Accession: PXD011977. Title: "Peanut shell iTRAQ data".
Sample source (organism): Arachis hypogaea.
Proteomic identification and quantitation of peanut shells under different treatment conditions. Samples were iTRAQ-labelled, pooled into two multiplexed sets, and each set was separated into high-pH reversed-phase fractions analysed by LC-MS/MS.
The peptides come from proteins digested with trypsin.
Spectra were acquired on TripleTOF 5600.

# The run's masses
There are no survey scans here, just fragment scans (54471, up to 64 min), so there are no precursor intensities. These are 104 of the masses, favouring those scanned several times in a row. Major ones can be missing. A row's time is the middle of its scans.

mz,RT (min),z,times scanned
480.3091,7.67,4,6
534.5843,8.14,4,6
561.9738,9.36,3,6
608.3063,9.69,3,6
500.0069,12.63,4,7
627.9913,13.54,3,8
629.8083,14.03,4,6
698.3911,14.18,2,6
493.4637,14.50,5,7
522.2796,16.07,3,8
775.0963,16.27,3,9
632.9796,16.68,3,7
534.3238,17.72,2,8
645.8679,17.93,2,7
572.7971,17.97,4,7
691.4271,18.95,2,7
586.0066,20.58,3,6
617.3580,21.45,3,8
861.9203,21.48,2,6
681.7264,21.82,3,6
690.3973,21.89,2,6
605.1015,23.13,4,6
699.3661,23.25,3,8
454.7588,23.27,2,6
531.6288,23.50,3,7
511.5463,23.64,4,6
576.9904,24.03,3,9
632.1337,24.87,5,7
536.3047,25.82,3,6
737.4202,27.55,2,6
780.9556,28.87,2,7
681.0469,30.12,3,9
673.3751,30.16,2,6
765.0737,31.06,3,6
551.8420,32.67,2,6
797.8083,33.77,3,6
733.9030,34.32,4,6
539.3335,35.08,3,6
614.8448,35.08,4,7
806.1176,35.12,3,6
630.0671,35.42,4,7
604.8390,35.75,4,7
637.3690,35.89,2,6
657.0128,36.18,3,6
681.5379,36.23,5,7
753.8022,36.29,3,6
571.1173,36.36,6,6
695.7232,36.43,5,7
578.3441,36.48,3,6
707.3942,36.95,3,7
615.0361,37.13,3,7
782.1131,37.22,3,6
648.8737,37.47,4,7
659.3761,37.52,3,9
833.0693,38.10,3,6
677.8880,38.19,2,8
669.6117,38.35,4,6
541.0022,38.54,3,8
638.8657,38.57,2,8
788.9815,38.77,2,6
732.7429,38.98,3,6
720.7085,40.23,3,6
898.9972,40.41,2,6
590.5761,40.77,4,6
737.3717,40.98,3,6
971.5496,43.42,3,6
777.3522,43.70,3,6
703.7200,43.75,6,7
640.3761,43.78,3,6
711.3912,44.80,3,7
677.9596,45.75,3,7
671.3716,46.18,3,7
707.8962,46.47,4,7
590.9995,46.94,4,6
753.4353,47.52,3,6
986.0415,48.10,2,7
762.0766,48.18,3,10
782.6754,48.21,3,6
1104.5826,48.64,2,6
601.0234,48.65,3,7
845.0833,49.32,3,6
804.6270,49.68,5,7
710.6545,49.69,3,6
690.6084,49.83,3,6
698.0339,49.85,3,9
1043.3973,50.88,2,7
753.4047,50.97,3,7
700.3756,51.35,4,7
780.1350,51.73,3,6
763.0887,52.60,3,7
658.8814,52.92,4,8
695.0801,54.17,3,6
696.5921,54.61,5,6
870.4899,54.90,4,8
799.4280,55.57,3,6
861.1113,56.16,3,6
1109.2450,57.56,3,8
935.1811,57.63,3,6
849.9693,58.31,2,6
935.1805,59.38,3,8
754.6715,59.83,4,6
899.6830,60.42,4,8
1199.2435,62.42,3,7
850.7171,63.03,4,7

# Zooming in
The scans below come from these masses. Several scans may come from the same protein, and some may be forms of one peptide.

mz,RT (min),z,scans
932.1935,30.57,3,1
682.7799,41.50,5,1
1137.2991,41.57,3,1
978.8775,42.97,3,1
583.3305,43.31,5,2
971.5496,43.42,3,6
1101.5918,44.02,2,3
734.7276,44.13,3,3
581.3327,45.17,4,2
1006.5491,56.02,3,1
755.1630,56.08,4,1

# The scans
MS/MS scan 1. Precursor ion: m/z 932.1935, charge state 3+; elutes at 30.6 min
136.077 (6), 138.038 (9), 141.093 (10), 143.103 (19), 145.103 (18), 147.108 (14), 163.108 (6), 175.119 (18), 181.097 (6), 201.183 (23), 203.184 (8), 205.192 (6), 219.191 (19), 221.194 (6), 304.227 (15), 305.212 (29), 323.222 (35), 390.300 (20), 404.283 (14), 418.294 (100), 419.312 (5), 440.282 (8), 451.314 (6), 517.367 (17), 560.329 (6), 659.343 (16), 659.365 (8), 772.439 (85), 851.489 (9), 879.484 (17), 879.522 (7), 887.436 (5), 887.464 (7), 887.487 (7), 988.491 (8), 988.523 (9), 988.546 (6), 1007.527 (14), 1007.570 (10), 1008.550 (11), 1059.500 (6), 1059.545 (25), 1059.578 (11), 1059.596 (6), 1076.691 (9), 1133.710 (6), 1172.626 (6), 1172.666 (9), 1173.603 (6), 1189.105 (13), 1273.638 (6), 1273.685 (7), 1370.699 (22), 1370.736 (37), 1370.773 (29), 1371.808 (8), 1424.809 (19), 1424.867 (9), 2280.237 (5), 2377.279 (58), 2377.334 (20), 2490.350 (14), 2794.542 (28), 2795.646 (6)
Hits: no confident match

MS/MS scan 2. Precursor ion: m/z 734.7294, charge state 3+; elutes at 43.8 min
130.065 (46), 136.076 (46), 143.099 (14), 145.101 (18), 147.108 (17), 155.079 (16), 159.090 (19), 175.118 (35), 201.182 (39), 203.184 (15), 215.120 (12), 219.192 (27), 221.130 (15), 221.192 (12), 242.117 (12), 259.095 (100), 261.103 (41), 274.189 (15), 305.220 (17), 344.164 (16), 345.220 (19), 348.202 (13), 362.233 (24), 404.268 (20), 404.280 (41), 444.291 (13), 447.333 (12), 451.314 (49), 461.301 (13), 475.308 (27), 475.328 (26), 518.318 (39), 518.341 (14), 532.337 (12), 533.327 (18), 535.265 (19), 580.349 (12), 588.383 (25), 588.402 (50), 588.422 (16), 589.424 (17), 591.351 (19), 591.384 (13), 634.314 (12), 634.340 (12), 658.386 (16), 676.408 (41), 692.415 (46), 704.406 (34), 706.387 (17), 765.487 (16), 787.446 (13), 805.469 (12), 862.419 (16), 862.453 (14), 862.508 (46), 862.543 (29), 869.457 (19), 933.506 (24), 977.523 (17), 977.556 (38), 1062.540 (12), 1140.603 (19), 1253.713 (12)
Hits:
#1 [+304.2054]-VGGWTQEYDGLTFVAVR | 0.90
Protein: Carboxypeptidase (Ahy_A01g001402, A0A445EN51)
Matched peaks: 175.118 [y_1], 274.189 [y_2], 345.220 [y_3], 444.291 [y_4], 591.351 [y_5], 692.415 [y_6], 862.508 [y_8], 977.556 [y_9], 1140.603 [y_10], 404.280 [b_1], 461.301 [b_2], 518.318 [b_3], 704.406 [b_4], 933.506 [b_6], 1062.540 [b_7], 862.419 [y_15-H2O++], 787.446 [b_5-H2O], 676.408 [a_4], 136.076 [Imm-Y], 159.090 [Imm-W]

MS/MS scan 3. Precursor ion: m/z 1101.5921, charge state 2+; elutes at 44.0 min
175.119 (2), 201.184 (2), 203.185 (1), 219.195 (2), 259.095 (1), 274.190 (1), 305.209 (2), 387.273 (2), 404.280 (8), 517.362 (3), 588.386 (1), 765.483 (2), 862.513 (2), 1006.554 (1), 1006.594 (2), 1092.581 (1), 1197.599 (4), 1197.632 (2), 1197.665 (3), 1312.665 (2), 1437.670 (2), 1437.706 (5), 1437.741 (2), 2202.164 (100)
Same neutral mass as scan 2, in a different charge state and at about the same time. Shared peaks include scan 2's b_1, y_1, y_2 and y_8.
Hits:
#1 [+304.2054]-VGGWTQEYDGLTFVAVR | 0.90
#2 [+304.2054]-VGFYSRTC[+57.0215]PRAESIVR | 0.05
Protein: Carboxypeptidase (Ahy_A01g001402, A0A445EN51)
Matched peaks (best match): 175.119 [y_1], 274.190 [y_2], 862.513 [y_8], 404.280 [b_1], 1092.581 [parent-H2O++]

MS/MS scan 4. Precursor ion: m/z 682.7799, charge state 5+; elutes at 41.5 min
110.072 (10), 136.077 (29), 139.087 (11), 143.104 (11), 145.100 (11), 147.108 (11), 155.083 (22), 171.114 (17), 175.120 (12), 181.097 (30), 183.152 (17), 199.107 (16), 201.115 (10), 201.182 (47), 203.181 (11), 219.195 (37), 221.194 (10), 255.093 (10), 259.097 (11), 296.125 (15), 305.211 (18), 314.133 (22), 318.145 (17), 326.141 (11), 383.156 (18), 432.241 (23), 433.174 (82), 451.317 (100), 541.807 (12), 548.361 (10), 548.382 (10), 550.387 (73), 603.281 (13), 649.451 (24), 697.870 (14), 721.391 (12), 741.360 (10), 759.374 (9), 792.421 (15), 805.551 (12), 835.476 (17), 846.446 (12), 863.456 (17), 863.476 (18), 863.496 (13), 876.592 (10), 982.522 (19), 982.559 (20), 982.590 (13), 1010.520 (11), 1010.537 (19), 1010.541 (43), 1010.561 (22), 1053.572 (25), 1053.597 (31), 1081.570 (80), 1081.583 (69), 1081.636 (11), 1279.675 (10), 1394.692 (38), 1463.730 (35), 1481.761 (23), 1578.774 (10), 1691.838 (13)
Hits:
#1 [+304.2054]-RMEAAFAPTDSPLPTIPGYDVAGVVVK[+304.2054] | 0.99
Protein: Enoyl reductase (ER) domain-containing protein (Ahy_A06g029967, A0A445CUR8)
Matched peaks: 451.317 [y_1], 550.387 [y_2], 649.451 [y_3], 805.551 [y_5], 876.592 [y_6], 721.391 [b_3], 792.421 [b_4], 863.476 [b_5], 432.241 [b_5++], 1010.541 [b_6], 1081.583 [b_7], 1279.675 [b_9], 1394.692 [b_10], 1481.761 [b_11], 741.360 [b_11++], 1578.774 [b_12], 846.446 [b_13++], 1463.730 [b_11-H2O], 835.476 [a_5], 296.125 [internal PTD-H2O], 314.133 [internal PTD], 318.145 [internal PGY], 433.174 [internal PGYD], 603.281 [internal PGYDVA], 136.077 [Imm-Y], 305.211 [cleaved tag]

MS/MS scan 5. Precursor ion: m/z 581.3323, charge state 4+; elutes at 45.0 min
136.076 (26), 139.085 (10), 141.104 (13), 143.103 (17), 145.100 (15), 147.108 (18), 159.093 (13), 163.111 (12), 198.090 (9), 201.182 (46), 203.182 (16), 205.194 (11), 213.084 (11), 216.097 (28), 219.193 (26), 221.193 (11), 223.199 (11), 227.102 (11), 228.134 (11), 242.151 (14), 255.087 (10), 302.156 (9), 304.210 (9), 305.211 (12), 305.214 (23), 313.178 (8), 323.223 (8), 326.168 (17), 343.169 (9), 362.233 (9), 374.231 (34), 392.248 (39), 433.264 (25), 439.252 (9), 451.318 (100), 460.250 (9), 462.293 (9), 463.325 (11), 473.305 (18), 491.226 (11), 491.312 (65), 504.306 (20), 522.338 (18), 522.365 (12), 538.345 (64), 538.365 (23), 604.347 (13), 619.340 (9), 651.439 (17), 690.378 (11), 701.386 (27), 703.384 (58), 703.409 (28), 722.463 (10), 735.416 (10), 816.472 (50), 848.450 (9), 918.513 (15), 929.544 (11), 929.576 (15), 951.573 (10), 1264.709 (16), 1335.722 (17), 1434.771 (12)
Hits:
#1 [+304.2054]-SVPDIISQNINDALSK[+304.2054] | 0.99
Protein: Putative stilbene synthase 2 (P20077)
Matched peaks: 451.318 [y_1], 538.345 [y_2], 651.439 [y_3], 722.463 [y_4], 392.248 [b_1], 491.312 [b_2], 703.384 [b_4], 816.472 [b_5], 929.576 [b_6], 473.305 [b_2-H2O], 463.325 [a_2], 326.168 [internal PDI], 439.252 [internal PDII], 305.211 [cleaved tag]

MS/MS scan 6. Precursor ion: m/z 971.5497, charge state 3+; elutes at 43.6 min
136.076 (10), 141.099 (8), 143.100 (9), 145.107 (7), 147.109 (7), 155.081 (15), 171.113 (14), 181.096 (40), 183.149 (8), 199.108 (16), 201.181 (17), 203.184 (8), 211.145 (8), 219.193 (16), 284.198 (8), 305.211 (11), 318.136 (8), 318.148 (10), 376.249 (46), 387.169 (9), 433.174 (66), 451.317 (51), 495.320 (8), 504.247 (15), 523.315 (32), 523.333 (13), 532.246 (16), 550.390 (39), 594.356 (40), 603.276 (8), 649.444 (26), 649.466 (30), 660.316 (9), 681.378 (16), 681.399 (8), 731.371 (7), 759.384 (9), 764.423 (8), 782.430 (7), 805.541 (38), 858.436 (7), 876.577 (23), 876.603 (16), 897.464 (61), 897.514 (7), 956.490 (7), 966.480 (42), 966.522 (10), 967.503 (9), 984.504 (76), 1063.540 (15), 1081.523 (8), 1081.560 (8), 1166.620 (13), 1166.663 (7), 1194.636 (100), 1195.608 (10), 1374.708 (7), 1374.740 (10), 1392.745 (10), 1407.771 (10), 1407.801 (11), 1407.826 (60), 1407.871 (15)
Hits:
#1 [+304.2054]-AFASTDSPLPTIPGYDVAGVVVK[+304.2054] | 0.99
Protein: a variant or close relative of Enoyl reductase (ER) domain-containing protein (Ahy_A06g029967, A0A445CUR8)
Matched peaks: 451.317 [y_1], 550.390 [y_2], 649.444 [y_3], 805.541 [y_5], 876.577 [y_6], 1407.826 [y_11], 376.249 [b_1], 523.315 [b_2], 594.356 [b_3], 681.378 [b_4], 782.430 [b_5], 897.464 [b_6], 984.504 [b_7], 1081.560 [b_8], 1194.636 [b_9], 1392.745 [b_11], 764.423 [b_5-H2O], 966.480 [b_7-H2O], 1063.540 [b_8-H2O], 1374.708 [b_11-H2O], 495.320 [a_2], 155.081 [internal PG], 171.113 [internal VA], 181.096 [internal PT-H2O], 183.149 [internal PL-CO], 199.108 [internal PT], 211.145 [internal PL], 433.174 [internal PGYD], 603.276 [internal PGYDVA], 136.076 [Imm-Y], 305.211 [cleaved tag]

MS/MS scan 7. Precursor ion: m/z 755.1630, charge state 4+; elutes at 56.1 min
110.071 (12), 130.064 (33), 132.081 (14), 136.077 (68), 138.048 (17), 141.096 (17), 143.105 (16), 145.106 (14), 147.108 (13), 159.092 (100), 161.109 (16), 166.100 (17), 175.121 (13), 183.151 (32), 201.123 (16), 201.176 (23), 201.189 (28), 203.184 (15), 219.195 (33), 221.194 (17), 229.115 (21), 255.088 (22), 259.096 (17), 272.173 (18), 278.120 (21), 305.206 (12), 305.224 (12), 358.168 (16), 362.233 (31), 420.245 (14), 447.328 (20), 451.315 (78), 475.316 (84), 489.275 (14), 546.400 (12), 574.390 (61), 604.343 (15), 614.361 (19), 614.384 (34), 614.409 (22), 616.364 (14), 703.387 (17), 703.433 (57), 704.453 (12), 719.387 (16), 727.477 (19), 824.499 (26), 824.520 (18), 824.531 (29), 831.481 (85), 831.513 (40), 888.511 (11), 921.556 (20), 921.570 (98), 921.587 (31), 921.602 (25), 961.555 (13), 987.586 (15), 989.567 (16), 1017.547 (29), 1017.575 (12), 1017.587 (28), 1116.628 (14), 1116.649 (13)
Hits:
#1 [+304.2054]-GLVEQWVEVEAYNFQPPIYK[+304.2054] | 0.99
Protein: glutathione transferase (Ahy_A10g050664, A0A445BA28)
Matched peaks: 451.315 [y_1], 614.384 [y_2], 727.477 [y_3], 824.520 [y_4], 921.570 [y_5], 362.233 [b_1], 475.316 [b_2], 574.390 [b_3], 703.433 [b_4], 831.481 [b_5], 1017.575 [b_6], 1116.628 [b_7], 447.328 [a_2], 546.400 [a_3], 989.567 [a_6], 136.077 [Imm-Y], 159.092 [Imm-W]

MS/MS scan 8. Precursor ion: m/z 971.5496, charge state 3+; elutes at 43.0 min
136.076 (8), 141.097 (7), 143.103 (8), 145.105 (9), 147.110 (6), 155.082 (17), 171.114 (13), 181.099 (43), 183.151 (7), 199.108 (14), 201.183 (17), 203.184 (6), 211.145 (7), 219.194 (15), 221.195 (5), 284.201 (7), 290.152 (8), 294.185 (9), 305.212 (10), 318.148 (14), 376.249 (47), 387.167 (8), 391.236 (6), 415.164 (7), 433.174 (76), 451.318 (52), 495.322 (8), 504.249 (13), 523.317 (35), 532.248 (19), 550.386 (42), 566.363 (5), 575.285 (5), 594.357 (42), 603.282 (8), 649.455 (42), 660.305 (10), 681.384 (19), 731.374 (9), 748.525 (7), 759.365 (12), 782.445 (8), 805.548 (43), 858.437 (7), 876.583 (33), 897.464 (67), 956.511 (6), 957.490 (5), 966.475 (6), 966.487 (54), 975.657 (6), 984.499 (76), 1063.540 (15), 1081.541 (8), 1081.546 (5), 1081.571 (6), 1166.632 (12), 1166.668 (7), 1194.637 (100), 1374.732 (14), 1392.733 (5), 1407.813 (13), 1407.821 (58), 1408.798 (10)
The same precursor as scan 6. Recurring here: scan 6's b_9, b_11, y_1, y_2, y_3, y_5, y_6 and y_11.
Hits:
#1 [+304.2054]-AFASTDSPLPTIPGYDVAGVVVK[+304.2054] | 0.99
Protein: a variant or close relative of Enoyl reductase (ER) domain-containing protein (Ahy_A06g029967, A0A445CUR8)
Matched peaks: 451.318 [y_1], 550.386 [y_2], 649.455 [y_3], 748.525 [y_4], 805.548 [y_5], 876.583 [y_6], 975.657 [y_7], 1407.813 [y_11], 376.249 [b_1], 523.317 [b_2], 594.357 [b_3], 681.384 [b_4], 782.445 [b_5], 897.464 [b_6], 984.499 [b_7], 1081.546 [b_8], 1194.637 [b_9], 1392.733 [b_11], 966.487 [b_7-H2O], 1063.540 [b_8-H2O], 1374.732 [b_11-H2O], 495.322 [a_2], 566.363 [a_3], 1166.632 [a_9], 155.082 [internal PG], 171.114 [internal VA], 181.099 [internal PT-H2O], 183.151 [internal PL-CO], 199.108 [internal PT], 211.145 [internal PL], 318.148 [internal PGY], 433.174 [internal PGYD], 603.282 [internal PGYDVA], 136.076 [Imm-Y], 305.212 [cleaved tag]

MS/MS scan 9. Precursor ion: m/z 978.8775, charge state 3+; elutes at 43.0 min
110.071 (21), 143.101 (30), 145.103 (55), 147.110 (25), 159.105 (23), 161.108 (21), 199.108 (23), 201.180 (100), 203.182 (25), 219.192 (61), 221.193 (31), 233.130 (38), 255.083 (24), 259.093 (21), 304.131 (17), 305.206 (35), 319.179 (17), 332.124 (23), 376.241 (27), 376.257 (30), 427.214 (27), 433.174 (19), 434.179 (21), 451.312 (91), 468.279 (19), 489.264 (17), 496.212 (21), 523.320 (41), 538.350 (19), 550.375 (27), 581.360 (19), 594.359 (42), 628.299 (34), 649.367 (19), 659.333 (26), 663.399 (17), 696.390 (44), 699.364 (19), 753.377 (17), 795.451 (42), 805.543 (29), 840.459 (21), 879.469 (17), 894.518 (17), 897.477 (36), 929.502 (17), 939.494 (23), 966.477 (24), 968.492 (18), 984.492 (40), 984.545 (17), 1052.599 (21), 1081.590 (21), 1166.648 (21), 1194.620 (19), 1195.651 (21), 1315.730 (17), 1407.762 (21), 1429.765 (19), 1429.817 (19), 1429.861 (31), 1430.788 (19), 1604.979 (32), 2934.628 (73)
Hits:
#1 [+304.2054]-AFASTDSPLPTIPGYDVAGVVVK[+304.2054] with a sodium ion in place of a proton (+21.982 Da) (unlocalised) | 0.40
Protein: a variant or close relative of Enoyl reductase (ER) domain-containing protein (Ahy_A06g029967, A0A445CUR8), if the peptide is right
Matched peaks: 451.312 [y_1], 805.543 [y_5], 1429.817 [y_11], 376.257 [b_1], 523.320 [b_2], 594.359 [b_3], 897.477 [b_6], 984.492 [b_7], 1194.620 [b_9], 1315.730 [y_10-NH3], 966.477 [b_7-H2O], 2934.628 [parent]

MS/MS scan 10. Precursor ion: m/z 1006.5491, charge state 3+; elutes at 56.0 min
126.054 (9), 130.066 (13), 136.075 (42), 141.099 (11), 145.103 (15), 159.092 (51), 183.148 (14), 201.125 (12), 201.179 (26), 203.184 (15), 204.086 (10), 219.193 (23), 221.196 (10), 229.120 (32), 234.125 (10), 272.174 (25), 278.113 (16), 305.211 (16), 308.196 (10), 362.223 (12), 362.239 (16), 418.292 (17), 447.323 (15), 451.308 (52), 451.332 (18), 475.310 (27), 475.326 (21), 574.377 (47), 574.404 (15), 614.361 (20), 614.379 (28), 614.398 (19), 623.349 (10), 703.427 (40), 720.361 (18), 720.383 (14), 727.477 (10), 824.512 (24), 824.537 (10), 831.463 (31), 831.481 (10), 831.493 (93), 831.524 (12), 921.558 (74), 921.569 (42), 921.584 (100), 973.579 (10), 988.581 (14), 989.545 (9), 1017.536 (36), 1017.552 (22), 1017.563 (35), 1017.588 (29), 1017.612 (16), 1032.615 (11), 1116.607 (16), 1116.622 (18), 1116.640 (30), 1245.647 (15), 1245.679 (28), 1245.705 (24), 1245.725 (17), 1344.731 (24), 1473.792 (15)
The same neutral mass as scan 7, at another charge and at about the same time. Shared peaks include that scan's b_4, b_5, b_6, b_7, y_2, y_3, y_4 and y_5.
Hits:
#1 [+304.2054]-GLVEQWVEVEAYNFQPPIYK[+304.2054] | 0.99
Protein: glutathione transferase (Ahy_A10g050664, A0A445BA28)
Matched peaks: 614.379 [y_2], 727.477 [y_3], 824.512 [y_4], 921.569 [y_5], 362.239 [b_1], 475.326 [b_2], 574.377 [b_3], 703.427 [b_4], 831.493 [b_5], 1017.563 [b_6], 1116.640 [b_7], 1245.679 [b_8], 1344.731 [b_9], 1473.792 [b_10], 1032.615 [y_6-NH3], 447.323 [a_2], 308.196 [internal PPI], 136.075 [Imm-Y], 159.092 [Imm-W], 305.211 [cleaved tag]

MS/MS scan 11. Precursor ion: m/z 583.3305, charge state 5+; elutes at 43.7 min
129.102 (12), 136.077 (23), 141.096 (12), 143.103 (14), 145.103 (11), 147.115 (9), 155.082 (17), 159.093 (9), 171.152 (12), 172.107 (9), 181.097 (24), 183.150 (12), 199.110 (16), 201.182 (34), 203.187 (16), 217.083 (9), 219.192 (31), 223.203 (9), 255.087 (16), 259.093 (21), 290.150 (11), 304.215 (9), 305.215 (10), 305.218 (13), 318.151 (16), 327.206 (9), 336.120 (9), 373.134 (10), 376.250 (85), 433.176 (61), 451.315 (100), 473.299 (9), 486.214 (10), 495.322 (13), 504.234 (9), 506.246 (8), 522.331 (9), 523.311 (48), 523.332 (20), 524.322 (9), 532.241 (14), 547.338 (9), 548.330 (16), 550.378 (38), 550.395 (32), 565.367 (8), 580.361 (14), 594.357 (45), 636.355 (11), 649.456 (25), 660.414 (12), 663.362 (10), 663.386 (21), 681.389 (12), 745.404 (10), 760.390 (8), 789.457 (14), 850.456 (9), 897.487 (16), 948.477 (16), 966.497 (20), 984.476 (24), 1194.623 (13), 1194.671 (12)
Same neutral mass as scan 8, in a different charge state. Recurring here: that scan's b_1, b_2, b_3, b_4, b_9, y_1, y_2 and y_3.
Hits:
#1 [+304.2054]-AFASTDSPLPTIPGYDVAGVVVK[+304.2054] | 0.90
Protein: a variant or close relative of Enoyl reductase (ER) domain-containing protein (Ahy_A06g029967, A0A445CUR8)
Matched peaks: 451.315 [y_1], 550.395 [y_2], 649.456 [y_3], 376.250 [b_1], 523.311 [b_2], 594.357 [b_3], 681.389 [b_4], 984.476 [b_7], 1194.623 [b_9], 663.386 [b_4-H2O], 966.497 [b_7-H2O], 495.322 [a_2], 336.120 [internal GYD], 522.331 [internal PLPTI], 532.241 [internal PGYDV], 136.077 [Imm-Y], 305.215 [cleaved tag]

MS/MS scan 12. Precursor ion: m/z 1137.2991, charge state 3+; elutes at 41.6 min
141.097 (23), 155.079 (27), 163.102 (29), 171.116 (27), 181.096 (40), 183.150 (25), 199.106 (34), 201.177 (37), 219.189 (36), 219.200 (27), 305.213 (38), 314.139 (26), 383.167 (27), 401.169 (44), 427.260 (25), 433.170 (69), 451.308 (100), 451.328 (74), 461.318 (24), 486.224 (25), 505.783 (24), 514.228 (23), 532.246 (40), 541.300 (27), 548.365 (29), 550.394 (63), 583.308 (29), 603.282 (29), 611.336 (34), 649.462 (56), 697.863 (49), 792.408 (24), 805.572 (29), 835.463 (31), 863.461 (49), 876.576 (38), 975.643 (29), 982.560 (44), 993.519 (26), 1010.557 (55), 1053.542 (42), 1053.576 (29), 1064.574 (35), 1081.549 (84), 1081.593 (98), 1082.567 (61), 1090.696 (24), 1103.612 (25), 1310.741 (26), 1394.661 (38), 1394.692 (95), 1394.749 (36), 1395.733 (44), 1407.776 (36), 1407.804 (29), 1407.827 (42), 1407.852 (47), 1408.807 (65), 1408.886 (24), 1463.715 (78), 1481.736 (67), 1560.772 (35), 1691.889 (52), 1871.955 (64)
Same neutral mass as scan 4, in a different charge state and at about the same time. Shared peaks include that scan's b_6, b_7, b_10, b_11, y_1, y_2, y_3 and y_6.
Hits:
#1 [+304.2054]-RMEAAFAPTDSPLPTIPGYDVAGVVVK[+304.2054] | 0.99
Protein: Enoyl reductase (ER) domain-containing protein (Ahy_A06g029967, A0A445CUR8)
Matched peaks: 451.328 [y_1], 550.394 [y_2], 649.462 [y_3], 876.576 [y_6], 975.643 [y_7], 1090.696 [y_8], 1310.741 [y_10], 1407.804 [y_11], 461.318 [b_1], 863.461 [b_5], 1010.557 [b_6], 505.783 [b_6++], 1081.593 [b_7], 541.300 [b_7++], 1394.692 [b_10], 697.863 [b_10++], 1481.736 [b_11], 1691.889 [b_13], 993.519 [b_6-NH3], 1064.574 [b_7-NH3], 1463.715 [b_11-H2O], 1560.772 [b_12-H2O], 1871.955 [b_15-H2O], 982.560 [a_6], 314.139 [internal PTD], 401.169 [internal PTDS], 532.246 [internal PGYDV], 603.282 [internal PGYDVA], 305.213 [cleaved tag]

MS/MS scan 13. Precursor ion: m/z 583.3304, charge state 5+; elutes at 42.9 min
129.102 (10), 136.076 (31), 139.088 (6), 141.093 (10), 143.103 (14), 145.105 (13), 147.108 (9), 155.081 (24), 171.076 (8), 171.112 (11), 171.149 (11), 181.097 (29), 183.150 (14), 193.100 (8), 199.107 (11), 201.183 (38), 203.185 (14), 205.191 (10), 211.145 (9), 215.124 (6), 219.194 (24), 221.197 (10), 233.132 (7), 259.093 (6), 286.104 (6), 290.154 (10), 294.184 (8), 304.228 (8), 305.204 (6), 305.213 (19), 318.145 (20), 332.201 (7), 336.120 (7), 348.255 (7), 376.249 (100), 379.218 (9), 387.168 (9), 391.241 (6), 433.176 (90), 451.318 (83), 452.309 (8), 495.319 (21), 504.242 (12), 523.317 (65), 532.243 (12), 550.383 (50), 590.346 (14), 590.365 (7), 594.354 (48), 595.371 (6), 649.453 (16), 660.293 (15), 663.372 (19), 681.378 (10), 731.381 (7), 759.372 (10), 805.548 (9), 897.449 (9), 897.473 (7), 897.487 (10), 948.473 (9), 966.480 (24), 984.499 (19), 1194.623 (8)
Same precursor as scan 11. The peaks in common include scan 11's b_1, b_2, b_3, b_4, b_9, y_1, y_2 and y_3.
Hits:
#1 [+304.2054]-AFASTDSPLPTIPGYDVAGVVVK[+304.2054] | 0.99
Protein: a variant or close relative of Enoyl reductase (ER) domain-containing protein (Ahy_A06g029967, A0A445CUR8)
Matched peaks: 451.318 [y_1], 550.383 [y_2], 649.453 [y_3], 805.548 [y_5], 376.249 [b_1], 523.317 [b_2], 594.354 [b_3], 681.378 [b_4], 897.473 [b_6], 984.499 [b_7], 1194.623 [b_9], 663.372 [b_4-H2O], 966.480 [b_7-H2O], 348.255 [a_1], 495.319 [a_2], 155.081 [internal PG], 171.112 [internal VA], 181.097 [internal PT-H2O], 183.150 [internal PL-CO], 199.107 [internal PT], 211.145 [internal PL], 318.145 [internal PGY], 336.120 [internal GYD], 532.243 [internal PGYDV], 136.076 [Imm-Y], 305.213 [cleaved tag]

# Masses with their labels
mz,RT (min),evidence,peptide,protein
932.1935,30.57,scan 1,unknown,-
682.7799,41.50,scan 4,[+304.2054]-RMEAAFAPTDSPLPTIPGYDVAGVVVK[+304.2054],Enoyl reductase (ER) domain-containing protein (A0A445CUR8)
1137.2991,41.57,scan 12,[+304.2054]-RMEAAFAPTDSPLPTIPGYDVAGVVVK[+304.2054],Enoyl reductase (ER) domain-containing protein (A0A445CUR8)
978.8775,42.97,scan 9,[+304.2054]-AFASTDSPLPTIPGYDVAGVVVK[+304.2054] with a sodium ion in place of a proton (+21.982 Da); the site is not settled (only a guess),"a variant or close relative of Enoyl reductase (ER) domain-containing protein (A0A445CUR8), if the peptide is right"
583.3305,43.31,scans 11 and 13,[+304.2054]-AFASTDSPLPTIPGYDVAGVVVK[+304.2054],a variant or close relative of Enoyl reductase (ER) domain-containing protein (A0A445CUR8)
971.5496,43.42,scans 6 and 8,[+304.2054]-AFASTDSPLPTIPGYDVAGVVVK[+304.2054],a variant or close relative of Enoyl reductase (ER) domain-containing protein (A0A445CUR8)
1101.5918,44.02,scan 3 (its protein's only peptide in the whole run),[+304.2054]-VGGWTQEYDGLTFVAVR,Carboxypeptidase (A0A445EN51) (rests on one peptide)
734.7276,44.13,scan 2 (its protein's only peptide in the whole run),[+304.2054]-VGGWTQEYDGLTFVAVR,Carboxypeptidase (A0A445EN51) (rests on one peptide)
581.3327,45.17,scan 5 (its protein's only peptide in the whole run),[+304.2054]-SVPDIISQNINDALSK[+304.2054],Putative stilbene synthase 2 (P20077) (rests on one peptide)
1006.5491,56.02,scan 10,[+304.2054]-GLVEQWVEVEAYNFQPPIYK[+304.2054],glutathione transferase (A0A445BA28)
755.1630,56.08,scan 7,[+304.2054]-GLVEQWVEVEAYNFQPPIYK[+304.2054],glutathione transferase (A0A445BA28)

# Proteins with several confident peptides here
- Scans 4, 6, 8, 11, 12 and 13: 2 peptides of Enoyl reductase (ER) domain-containing protein (Ahy_A06g029967, A0A445CUR8) or of its close relatives. Scan 9 may belong here too.